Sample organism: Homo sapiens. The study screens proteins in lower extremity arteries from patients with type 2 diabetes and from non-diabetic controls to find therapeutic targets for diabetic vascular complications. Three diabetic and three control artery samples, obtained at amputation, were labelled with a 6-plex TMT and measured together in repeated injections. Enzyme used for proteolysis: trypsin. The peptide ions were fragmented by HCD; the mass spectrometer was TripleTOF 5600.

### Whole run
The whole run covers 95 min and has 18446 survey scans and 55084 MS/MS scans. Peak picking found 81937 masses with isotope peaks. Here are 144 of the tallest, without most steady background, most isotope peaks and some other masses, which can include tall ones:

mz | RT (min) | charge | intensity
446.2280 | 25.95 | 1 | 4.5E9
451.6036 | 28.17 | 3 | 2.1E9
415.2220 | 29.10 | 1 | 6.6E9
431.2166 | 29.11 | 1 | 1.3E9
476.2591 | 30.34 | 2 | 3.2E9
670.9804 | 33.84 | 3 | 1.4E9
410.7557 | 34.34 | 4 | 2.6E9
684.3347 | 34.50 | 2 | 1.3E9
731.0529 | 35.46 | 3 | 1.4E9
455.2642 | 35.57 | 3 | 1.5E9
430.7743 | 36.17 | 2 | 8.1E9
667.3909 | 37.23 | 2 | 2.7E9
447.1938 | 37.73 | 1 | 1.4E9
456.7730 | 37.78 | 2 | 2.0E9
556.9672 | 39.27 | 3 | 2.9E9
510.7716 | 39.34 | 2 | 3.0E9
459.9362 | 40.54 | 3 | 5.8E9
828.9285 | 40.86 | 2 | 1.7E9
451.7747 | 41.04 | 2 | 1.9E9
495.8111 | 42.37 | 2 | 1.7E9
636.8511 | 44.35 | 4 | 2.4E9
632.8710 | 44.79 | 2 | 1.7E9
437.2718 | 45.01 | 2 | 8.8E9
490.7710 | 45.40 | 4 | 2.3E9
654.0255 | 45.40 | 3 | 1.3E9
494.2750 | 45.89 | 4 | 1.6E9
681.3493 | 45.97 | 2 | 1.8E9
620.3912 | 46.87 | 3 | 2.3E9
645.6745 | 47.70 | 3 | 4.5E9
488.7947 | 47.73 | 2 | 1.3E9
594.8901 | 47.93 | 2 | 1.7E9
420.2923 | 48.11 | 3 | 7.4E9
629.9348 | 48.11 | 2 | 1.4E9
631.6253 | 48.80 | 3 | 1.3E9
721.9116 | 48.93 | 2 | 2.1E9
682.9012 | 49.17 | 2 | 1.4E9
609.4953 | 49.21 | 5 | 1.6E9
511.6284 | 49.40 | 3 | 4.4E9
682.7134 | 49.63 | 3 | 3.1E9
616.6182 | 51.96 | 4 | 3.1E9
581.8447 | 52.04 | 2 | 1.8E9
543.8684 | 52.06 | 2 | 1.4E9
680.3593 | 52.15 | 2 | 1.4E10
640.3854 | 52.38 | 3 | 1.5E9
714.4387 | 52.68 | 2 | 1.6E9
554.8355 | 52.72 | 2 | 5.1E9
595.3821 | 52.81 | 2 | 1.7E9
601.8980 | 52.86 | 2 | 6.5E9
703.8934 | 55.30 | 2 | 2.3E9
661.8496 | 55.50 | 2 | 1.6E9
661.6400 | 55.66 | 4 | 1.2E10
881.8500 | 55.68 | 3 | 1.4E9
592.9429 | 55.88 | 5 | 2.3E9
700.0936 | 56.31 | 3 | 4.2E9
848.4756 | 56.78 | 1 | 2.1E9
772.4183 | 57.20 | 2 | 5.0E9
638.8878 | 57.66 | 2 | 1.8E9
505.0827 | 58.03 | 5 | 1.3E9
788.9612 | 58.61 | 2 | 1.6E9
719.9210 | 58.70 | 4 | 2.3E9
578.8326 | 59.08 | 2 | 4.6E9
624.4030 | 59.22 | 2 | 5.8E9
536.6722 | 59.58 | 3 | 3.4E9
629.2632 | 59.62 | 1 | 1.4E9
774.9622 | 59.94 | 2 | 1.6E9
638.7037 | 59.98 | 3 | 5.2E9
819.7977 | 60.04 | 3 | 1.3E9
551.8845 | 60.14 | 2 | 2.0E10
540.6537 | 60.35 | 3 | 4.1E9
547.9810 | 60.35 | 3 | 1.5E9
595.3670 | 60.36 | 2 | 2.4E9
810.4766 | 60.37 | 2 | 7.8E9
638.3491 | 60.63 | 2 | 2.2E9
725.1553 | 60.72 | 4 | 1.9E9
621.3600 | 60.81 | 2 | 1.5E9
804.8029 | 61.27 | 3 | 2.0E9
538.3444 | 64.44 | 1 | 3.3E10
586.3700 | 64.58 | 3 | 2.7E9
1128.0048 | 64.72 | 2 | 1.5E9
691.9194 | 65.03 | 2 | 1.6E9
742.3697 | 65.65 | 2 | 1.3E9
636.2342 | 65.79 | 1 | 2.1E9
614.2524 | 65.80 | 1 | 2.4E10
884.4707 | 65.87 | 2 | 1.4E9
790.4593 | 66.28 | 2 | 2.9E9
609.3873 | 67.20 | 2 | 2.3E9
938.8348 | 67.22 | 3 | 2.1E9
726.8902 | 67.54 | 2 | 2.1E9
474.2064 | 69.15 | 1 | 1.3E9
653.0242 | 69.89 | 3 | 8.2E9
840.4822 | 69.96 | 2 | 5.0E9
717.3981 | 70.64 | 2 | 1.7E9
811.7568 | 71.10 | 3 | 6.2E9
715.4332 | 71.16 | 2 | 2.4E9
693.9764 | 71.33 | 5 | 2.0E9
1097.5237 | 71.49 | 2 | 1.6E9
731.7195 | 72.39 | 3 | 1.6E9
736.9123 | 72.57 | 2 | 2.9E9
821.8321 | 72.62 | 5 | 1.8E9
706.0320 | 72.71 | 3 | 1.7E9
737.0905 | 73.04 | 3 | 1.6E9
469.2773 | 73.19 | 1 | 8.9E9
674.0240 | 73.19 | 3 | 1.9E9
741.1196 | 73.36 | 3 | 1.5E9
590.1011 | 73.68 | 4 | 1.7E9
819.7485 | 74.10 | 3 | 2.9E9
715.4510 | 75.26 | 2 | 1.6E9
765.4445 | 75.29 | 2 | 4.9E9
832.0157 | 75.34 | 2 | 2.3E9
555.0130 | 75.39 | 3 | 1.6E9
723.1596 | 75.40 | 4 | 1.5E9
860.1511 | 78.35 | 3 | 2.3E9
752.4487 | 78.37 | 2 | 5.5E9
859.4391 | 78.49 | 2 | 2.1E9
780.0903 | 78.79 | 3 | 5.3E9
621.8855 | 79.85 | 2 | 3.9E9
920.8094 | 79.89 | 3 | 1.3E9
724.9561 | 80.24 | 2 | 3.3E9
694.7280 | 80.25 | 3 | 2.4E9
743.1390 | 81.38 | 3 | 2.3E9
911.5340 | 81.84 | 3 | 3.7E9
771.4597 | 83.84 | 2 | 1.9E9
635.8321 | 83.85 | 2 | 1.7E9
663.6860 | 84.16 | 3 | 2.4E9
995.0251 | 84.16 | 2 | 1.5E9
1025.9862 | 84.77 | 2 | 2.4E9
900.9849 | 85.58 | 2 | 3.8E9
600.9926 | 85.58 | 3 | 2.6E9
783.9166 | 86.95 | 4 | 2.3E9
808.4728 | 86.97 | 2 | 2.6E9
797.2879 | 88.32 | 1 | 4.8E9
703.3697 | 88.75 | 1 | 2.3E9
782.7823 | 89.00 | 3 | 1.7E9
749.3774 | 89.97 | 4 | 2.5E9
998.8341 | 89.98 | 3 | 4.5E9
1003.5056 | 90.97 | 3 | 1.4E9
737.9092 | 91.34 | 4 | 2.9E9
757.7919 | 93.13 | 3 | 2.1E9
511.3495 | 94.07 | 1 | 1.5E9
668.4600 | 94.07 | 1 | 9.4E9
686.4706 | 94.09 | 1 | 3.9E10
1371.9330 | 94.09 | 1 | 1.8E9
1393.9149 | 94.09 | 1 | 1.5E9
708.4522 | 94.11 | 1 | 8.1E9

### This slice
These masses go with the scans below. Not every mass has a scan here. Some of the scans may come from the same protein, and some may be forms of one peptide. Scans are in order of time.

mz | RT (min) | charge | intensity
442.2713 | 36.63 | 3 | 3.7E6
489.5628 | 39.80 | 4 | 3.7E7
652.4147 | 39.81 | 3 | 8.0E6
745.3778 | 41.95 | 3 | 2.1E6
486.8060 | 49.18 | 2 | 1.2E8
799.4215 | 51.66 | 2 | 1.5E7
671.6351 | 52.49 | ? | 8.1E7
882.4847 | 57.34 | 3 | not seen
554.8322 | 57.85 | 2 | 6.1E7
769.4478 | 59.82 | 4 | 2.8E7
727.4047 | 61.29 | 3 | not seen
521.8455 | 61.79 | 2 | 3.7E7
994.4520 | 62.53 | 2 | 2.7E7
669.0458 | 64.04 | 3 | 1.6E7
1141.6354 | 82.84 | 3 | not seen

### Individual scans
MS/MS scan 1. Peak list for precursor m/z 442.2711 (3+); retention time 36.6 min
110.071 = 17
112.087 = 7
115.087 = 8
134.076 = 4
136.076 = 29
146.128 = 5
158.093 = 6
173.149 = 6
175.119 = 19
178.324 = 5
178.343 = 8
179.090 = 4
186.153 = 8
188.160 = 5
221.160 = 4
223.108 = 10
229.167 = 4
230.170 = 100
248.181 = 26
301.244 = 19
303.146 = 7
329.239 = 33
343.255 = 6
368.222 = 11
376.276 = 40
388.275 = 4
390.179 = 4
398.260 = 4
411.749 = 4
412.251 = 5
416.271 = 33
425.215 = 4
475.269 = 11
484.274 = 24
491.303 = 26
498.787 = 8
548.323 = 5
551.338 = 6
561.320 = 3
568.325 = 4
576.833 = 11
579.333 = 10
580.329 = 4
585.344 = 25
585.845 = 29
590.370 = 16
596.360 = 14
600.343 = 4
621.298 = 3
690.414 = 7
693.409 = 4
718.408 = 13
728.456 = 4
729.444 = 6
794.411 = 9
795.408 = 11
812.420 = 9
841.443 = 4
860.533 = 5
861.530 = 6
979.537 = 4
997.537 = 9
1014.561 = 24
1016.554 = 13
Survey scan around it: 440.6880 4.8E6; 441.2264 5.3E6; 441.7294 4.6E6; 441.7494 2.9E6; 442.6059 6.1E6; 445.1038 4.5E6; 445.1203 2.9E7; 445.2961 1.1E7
ID: [TMT6plex]-VSYRVDK[TMT6plex] (99%)
What each peak is: 112.087 (Imm-R-NH3) | 136.076 (Imm-Y) | 230.170 (intact tag) | 301.244 (a1) | 329.239 (b1) | 368.222 (b4(2+)) | 376.276 (y1) | 388.275 (a2) | 398.260 (b2-H2O) | 416.271 (b2) | 475.269 (b6(2+)) | 491.303 (y2) | 498.787 (y6(2+)) | 551.338 (a3) | 561.320 (b3-H2O) | 579.333 (b3) | 590.370 (y3) | 718.408 (b4-NH3) | 728.456 (y4-H2O) | 729.444 (y4-NH3) | 979.537 (y6-NH3)

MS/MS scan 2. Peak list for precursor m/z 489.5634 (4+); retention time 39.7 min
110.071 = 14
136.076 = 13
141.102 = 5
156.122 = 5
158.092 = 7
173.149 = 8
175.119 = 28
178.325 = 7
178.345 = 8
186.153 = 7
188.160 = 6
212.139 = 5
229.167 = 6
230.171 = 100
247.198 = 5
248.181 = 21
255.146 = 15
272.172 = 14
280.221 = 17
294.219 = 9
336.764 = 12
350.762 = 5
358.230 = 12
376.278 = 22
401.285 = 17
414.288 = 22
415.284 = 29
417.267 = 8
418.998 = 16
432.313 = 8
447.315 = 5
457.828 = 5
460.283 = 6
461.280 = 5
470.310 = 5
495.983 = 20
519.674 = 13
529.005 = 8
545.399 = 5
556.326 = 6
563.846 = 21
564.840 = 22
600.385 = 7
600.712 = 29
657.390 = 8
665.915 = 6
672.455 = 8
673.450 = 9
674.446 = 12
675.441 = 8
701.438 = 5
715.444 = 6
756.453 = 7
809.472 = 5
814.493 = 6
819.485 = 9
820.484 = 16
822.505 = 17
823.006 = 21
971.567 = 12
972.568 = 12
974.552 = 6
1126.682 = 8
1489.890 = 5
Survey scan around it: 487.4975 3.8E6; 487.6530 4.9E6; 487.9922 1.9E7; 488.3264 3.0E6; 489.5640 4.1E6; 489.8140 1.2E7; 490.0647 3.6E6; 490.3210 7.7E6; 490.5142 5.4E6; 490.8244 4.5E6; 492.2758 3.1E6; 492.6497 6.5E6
ID: [TMT6plex]-K[TMT6plex]LEPSDK[TMT6plex]VVPR (99%)
What each peak is: 158.092 (y1-NH3) | 175.119 (y1) | 230.171 (intact tag) | 255.146 (y2-NH3) | 272.172 (y2) | 294.219 (b1(2+)) | 350.762 (b2(2+)) | 414.288 (y5(2+)) | 415.284 (b3(2+)) | 470.310 (y4) | 495.983 (b7(3+)) | 529.005 (b8(3+)) | 556.326 (b6-NH3(2+)) | 563.846 (y8(2+)) | 564.840 (b6(2+)) | 756.453 (internal PSDK[TMT6plex]V) | 1126.682 (y8)

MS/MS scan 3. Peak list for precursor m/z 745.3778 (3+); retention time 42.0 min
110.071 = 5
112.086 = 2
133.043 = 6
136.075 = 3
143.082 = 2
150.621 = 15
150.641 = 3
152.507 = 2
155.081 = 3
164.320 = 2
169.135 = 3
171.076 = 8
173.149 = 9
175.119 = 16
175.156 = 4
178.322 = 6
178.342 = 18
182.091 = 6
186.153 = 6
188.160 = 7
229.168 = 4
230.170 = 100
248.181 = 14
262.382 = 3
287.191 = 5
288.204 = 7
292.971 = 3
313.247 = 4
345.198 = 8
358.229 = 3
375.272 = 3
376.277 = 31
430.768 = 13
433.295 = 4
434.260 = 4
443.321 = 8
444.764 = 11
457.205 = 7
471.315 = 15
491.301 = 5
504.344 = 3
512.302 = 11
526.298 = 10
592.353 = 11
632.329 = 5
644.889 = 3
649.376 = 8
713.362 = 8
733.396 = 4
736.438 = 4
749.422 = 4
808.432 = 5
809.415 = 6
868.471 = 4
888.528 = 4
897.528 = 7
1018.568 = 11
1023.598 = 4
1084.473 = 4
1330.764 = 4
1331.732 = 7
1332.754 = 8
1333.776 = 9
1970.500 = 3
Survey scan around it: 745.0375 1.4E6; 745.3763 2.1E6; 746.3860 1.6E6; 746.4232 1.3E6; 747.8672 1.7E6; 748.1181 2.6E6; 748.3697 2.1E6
ID: [TMT6plex]-DK[TMT6plex]GEYVC[Carbamidomethyl]DC[Carbamidomethyl]GTDK[TMT6plex] (90%)
What each peak is: 133.043 (Imm-C(cam)) | 136.075 (Imm-Y) | 230.170 (intact tag) | 345.198 (b1) | 376.277 (y1) | 444.764 (b4(2+)) | 491.301 (y2) | 526.298 (b5(2+)) | 592.353 (y3) | 649.376 (y4) | 713.362 (b8(2+)) | 809.415 (y5) | 888.528 (b4) | 1084.473 (y7)

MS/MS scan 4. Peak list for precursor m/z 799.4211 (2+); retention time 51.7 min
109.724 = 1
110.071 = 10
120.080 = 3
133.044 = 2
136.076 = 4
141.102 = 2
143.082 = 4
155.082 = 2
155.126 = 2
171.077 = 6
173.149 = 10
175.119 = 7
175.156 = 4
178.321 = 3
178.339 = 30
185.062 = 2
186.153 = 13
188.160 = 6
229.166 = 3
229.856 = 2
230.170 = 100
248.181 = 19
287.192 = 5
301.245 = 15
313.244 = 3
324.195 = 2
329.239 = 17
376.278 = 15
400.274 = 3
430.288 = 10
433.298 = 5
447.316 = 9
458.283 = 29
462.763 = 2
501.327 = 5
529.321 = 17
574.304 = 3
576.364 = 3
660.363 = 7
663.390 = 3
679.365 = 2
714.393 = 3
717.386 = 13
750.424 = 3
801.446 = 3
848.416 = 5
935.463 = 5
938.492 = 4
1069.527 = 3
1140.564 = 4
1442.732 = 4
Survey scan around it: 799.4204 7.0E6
ID: [TMT6plex]-VEAMGMSSEAK[TMT6plex] (99%)
What each peak is: 230.170 (intact tag) | 301.245 (a1) | 329.239 (b1) | 376.278 (y1) | 430.288 (a2) | 447.316 (y2) | 458.283 (b2) | 501.327 (a3) | 529.321 (b3) | 576.364 (y3) | 660.363 (b4) | 663.390 (y4) | 717.386 (b5) | 750.424 (y5) | 935.463 (b7) | 938.492 (y7) | 1069.527 (y8) | 1140.564 (y9)

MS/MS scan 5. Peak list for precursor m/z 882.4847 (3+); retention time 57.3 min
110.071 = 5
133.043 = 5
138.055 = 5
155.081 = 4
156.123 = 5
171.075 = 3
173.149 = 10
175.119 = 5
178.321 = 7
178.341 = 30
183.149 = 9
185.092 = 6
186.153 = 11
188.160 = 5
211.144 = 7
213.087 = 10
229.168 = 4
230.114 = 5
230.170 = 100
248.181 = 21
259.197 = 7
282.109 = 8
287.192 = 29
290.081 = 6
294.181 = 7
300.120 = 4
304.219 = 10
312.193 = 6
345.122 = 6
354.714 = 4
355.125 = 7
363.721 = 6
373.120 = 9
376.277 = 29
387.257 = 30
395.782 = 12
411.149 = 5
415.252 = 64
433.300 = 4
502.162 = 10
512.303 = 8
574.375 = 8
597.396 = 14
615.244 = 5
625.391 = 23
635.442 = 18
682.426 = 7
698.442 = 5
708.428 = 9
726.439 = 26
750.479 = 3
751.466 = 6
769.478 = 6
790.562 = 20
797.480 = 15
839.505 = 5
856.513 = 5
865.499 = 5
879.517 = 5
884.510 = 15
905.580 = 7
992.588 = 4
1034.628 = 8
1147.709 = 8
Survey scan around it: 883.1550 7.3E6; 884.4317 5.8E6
ID: [TMT6plex]-GQPLTASPDC[Carbamidomethyl]EIIEDGK[TMT6plex]K[TMT6plex] (99%)
What each peak is: 133.043 (Imm-C(cam)) | 183.149 (internal PL-CO) | 185.092 (internal SP) | 211.144 (internal PL) | 213.087 (internal PD) | 230.170 (intact tag) | 259.197 (a1) | 282.109 (internal SPD-H2O) | 287.192 (b1) | 290.081 (internal C[Carbamidomethyl]E) | 294.181 (internal PLT-H2O) | 300.120 (internal SPD) | 312.193 (internal PLT) | 373.120 (internal PDC[Carbamidomethyl]) | 376.277 (y1) | 387.257 (a2) | 395.782 (y3(2+)) | 415.252 (b2) | 502.162 (internal PDC[Carbamidomethyl]E) | 512.303 (b3) | 597.396 (a4) | 615.244 (internal PDC[Carbamidomethyl]EI) | 625.391 (b4) | 698.442 (a5) | 708.428 (b5-H2O) | 726.439 (b5) | 769.478 (a6) | 790.562 (y3) | 797.480 (b6) | 856.513 (a7) | 884.510 (b7) | 905.580 (y4) | 1034.628 (y5) | 1147.709 (y6)

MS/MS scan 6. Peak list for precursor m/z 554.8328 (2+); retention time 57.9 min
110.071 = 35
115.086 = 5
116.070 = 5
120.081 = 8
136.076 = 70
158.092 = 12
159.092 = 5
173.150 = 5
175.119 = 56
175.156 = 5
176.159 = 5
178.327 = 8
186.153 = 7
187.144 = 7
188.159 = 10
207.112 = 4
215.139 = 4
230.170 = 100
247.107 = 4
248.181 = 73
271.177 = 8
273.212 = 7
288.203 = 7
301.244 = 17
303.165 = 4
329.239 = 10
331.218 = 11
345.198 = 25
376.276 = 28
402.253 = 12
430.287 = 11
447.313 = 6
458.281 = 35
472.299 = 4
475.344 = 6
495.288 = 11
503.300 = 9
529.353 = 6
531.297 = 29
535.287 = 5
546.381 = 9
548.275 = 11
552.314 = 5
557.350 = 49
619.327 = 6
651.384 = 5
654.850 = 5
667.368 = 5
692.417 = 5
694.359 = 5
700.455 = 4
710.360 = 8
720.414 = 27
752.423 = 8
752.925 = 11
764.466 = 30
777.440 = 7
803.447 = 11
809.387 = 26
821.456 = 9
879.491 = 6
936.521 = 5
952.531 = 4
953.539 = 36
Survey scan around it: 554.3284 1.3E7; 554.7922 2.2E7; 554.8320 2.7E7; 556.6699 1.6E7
ID: [TMT6plex]-DLVYTLR (99%)
What each peak is: 136.076 (Imm-Y) | 158.092 (y1-NH3) | 175.119 (y1) | 230.170 (intact tag) | 271.177 (y2-NH3) | 288.203 (y2) | 345.198 (b1) | 430.287 (a2) | 458.281 (b2) | 529.353 (a3) | 535.287 (y4-NH3) | 552.314 (y4) | 557.350 (b3) | 651.384 (y5) | 692.417 (a4) | 720.414 (b4) | 764.466 (y6) | 803.447 (b5-H2O) | 821.456 (b5)

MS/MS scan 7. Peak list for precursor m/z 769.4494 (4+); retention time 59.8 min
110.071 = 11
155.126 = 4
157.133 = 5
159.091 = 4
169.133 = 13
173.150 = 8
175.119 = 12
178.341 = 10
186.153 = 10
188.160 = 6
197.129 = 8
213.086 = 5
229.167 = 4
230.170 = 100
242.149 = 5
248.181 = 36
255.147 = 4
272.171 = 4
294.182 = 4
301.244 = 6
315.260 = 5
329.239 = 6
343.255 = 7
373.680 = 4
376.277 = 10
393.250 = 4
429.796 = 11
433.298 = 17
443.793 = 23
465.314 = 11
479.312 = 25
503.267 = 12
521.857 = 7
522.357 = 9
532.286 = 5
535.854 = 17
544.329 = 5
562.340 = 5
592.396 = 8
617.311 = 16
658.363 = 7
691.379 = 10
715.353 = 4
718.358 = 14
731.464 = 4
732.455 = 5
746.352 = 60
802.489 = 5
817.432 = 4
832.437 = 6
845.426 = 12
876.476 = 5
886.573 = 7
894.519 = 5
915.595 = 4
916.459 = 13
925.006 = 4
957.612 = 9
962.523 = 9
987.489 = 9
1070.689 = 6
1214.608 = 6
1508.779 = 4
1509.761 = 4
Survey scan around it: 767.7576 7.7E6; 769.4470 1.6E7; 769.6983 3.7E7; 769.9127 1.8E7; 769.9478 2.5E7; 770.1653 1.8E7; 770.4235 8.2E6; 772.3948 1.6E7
ID: [TMT6plex]-LK[TMT6plex]GEALLQTPDC[Carbamidomethyl]EIK[TMT6plex]EEGK[TMT6plex] (99%)
What each peak is: 230.170 (intact tag) | 315.260 (a1) | 343.255 (b1) | 376.277 (y1) | 433.298 (y2) | 443.793 (b4(2+)) | 479.312 (b5(2+)) | 535.854 (b6(2+)) | 544.329 (y3-H2O) | 562.340 (y3) | 592.396 (b7(2+)) | 691.379 (y4) | 886.573 (b4) | 957.612 (b5)

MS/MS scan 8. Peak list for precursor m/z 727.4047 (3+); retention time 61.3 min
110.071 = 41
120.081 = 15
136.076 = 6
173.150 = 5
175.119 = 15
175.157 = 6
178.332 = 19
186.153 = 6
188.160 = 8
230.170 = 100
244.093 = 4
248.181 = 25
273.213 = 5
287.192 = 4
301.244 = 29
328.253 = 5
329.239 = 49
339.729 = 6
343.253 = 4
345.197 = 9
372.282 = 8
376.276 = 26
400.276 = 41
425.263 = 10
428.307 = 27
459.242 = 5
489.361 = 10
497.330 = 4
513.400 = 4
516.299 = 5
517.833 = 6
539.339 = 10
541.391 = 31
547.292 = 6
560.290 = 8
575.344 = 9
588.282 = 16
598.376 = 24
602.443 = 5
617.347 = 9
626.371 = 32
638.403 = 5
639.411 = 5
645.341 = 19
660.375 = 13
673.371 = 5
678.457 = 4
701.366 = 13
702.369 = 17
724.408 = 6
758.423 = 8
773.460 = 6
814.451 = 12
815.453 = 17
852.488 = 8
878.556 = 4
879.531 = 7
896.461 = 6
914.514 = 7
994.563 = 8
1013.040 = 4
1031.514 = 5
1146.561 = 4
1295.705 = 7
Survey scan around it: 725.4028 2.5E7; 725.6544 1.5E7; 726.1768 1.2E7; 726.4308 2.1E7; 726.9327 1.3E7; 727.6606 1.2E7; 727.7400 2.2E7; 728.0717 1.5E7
ID: [TMT6plex]-GTQEITGDDRFELIK[TMT6plex] (90%)
What each peak is: 120.081 (Imm-F) | 230.170 (intact tag) | 287.192 (b1) | 376.276 (y1) | 489.361 (y2) | 516.299 (b3) | 517.833 (y6(2+)) | 575.344 (y7(2+)) | 602.443 (y3) | 617.347 (a4) | 645.341 (b4) | 758.423 (b5) | 878.556 (y5) | 1031.514 (b8)

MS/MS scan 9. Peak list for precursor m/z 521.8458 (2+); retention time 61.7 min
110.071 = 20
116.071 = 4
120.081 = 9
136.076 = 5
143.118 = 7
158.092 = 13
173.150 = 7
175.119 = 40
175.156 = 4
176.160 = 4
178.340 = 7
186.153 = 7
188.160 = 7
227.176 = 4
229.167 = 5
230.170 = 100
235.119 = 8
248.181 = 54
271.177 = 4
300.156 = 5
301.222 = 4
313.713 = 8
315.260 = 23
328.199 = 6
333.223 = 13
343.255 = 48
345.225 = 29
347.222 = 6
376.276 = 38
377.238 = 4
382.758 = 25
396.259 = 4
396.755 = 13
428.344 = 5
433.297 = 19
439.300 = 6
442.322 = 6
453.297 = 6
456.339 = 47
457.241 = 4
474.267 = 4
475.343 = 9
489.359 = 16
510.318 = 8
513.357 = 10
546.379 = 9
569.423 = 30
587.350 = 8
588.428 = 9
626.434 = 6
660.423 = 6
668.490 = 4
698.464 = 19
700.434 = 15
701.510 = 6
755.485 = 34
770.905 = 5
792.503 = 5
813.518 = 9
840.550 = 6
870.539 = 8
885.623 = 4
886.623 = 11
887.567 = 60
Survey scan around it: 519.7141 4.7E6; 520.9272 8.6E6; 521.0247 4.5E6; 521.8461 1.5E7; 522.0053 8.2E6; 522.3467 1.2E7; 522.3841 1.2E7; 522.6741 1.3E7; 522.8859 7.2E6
ID: [TMT6plex]-LIIEGIR (99%)
What each peak is: 158.092 (y1-NH3) | 175.119 (y1) | 230.170 (intact tag) | 271.177 (y2-NH3) | 300.156 (internal IEG) | 315.260 (a1) | 328.199 (y3-NH3) | 343.255 (b1) | 345.225 (y3) | 428.344 (a2) | 456.339 (b2) | 457.241 (y4-NH3) | 474.267 (y4) | 569.423 (b3) | 587.350 (y5) | 698.464 (b4) | 700.434 (y6) | 755.485 (b5)

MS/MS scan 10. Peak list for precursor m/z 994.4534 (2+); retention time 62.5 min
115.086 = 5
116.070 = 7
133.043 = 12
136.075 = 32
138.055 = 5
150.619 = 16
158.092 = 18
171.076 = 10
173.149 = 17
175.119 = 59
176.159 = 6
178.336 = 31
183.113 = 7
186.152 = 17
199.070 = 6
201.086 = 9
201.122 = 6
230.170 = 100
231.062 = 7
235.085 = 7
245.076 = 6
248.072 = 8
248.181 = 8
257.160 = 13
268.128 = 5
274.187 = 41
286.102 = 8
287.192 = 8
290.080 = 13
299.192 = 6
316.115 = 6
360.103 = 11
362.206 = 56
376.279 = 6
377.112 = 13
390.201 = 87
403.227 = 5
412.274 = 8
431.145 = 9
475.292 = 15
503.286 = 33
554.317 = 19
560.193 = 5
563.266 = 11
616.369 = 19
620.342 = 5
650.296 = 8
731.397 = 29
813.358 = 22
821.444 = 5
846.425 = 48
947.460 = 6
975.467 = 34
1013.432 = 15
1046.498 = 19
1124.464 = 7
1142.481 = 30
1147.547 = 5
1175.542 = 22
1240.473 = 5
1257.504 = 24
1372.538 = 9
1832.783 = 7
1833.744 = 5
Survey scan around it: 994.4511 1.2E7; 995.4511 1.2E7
ID: [TMT6plex]-C[Carbamidomethyl]LLDDEAEYSC[Carbamidomethyl]EVR (99%)
What each peak is: 133.043 (Imm-C(cam)) | 136.075 (Imm-Y) | 158.092 (y1-NH3) | 175.119 (y1) | 201.086 (internal EA) | 230.170 (intact tag) | 231.062 (internal DD) | 245.076 (internal DE) | 248.072 (internal SC[Carbamidomethyl]) | 257.160 (y2-NH3) | 274.187 (y2) | 290.080 (internal C[Carbamidomethyl]E) | 316.115 (internal DEA) | 360.103 (internal DDE) | 362.206 (a1) | 377.112 (internal SC[Carbamidomethyl]E) | 390.201 (b1) | 403.227 (y3) | 475.292 (a2) | 503.286 (b2) | 563.266 (y4) | 616.369 (b3) | 650.296 (y5) | 731.397 (b4) | 813.358 (y6) | 846.425 (b5) | 975.467 (b6) | 1013.432 (y8) | 1046.498 (b7) | 1124.464 (y9-H2O) | 1142.481 (y9) | 1147.547 (a8) | 1175.542 (b8) | 1240.473 (y10-NH3) | 1257.504 (y10) | 1372.538 (y11)

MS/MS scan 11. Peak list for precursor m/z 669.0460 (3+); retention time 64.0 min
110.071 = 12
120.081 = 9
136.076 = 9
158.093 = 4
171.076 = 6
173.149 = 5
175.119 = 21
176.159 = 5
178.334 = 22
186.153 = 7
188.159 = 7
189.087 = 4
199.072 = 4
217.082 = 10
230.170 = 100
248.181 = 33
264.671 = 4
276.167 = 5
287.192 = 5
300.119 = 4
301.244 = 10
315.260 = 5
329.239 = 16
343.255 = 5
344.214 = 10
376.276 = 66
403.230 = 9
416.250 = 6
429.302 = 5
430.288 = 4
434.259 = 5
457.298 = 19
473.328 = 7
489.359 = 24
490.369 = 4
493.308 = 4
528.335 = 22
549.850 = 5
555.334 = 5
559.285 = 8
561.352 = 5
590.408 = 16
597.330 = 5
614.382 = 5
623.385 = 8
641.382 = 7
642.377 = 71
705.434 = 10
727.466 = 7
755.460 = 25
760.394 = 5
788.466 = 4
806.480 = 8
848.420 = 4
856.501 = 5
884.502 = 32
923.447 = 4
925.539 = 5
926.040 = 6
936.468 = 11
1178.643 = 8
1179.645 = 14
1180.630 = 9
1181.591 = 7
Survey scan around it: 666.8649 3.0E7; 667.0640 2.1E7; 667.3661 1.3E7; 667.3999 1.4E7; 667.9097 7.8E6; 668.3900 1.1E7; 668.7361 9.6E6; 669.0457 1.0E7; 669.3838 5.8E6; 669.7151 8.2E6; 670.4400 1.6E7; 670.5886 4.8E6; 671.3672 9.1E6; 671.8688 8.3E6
ID: [TMT6plex]-NLANIEVSETDTIK[TMT6plex] (99%)
What each peak is: 230.170 (intact tag) | 287.192 (y3-NH3(2+)) | 344.214 (b1) | 376.276 (y1) | 429.302 (a2) | 457.298 (b2) | 489.359 (y2) | 528.335 (b3) | 590.408 (y3) | 614.382 (a4) | 642.377 (b4) | 705.434 (y4) | 727.466 (a5) | 755.460 (b5) | 788.466 (y5-H2O) | 806.480 (y5) | 884.502 (b6)

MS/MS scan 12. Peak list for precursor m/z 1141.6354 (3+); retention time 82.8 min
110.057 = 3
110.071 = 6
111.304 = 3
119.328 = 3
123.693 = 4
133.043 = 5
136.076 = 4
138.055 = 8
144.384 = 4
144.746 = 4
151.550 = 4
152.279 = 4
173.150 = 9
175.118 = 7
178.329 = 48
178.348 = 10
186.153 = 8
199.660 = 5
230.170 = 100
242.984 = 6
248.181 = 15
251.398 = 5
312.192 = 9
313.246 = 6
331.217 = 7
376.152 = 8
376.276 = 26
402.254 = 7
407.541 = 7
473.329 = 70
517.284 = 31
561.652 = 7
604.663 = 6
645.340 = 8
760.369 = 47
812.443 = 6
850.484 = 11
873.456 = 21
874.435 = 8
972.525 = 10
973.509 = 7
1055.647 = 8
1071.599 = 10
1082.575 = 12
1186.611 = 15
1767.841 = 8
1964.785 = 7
ID: [TMT6plex]-TADQDLVVDVGK[TMT6plex]PLTMVVPYDAYPK[TMT6plex] picked at isotope +1 (99%)
What each peak is: 136.076 (Imm-Y) | 230.170 (intact tag) | 312.192 (internal PLT) | 331.217 (b1) | 376.152 (internal PYD) | 376.276 (y1) | 402.254 (b2) | 473.329 (y2) | 517.284 (b3) | 645.340 (b4) | 760.369 (b5) | 850.484 (b12(2+)) | 873.456 (b6) | 972.525 (b7) | 1071.599 (b8) | 1082.575 (y7) | 1186.611 (b9)

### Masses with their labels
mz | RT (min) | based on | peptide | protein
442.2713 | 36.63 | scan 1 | [TMT6plex]-VSYRVDK[TMT6plex] | TTN
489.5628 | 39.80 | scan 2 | [TMT6plex]-K[TMT6plex]LEPSDK[TMT6plex]VVPR | TTN
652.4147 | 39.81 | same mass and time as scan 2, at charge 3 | [TMT6plex]-K[TMT6plex]LEPSDK[TMT6plex]VVPR | TTN
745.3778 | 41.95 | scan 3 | [TMT6plex]-DK[TMT6plex]GEYVC[Carbamidomethyl]DC[Carbamidomethyl]GTDK[TMT6plex] | TTN
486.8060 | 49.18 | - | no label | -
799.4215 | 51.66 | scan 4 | [TMT6plex]-VEAMGMSSEAK[TMT6plex] | TTN
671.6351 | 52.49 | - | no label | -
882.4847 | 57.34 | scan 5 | [TMT6plex]-GQPLTASPDC[Carbamidomethyl]EIIEDGK[TMT6plex]K[TMT6plex] | TTN
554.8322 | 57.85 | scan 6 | [TMT6plex]-DLVYTLR | TTN
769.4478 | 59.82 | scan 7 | [TMT6plex]-LK[TMT6plex]GEALLQTPDC[Carbamidomethyl]EIK[TMT6plex]EEGK[TMT6plex] | TTN
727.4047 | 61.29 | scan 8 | [TMT6plex]-GTQEITGDDRFELIK[TMT6plex] | TTN
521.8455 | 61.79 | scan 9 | [TMT6plex]-LIIEGIR | TTN (or a close relative)
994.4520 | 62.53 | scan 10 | [TMT6plex]-C[Carbamidomethyl]LLDDEAEYSC[Carbamidomethyl]EVR | TTN
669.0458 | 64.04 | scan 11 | [TMT6plex]-NLANIEVSETDTIK[TMT6plex] | TTN
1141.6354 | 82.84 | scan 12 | [TMT6plex]-TADQDLVVDVGK[TMT6plex]PLTMVVPYDAYPK[TMT6plex] picked at isotope +1 | TTN

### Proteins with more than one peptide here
- Scans 1, 2, 3, 4, 5, 6, 7, 8, 9, 10, 11 and 12: 12 peptides of Titin (TTN, Q8WZ42). These scans cover residues 12654-12666, 12714-12731, 12802-12816, 12849-12855, 12927-12937, 13068-13086, 13161-13171, 13362-13375, 13395-13408, 13618-13624, 13706-13712 and 13931-13955 of its 34350 residues. 1 of the peptides could also come from a close relative.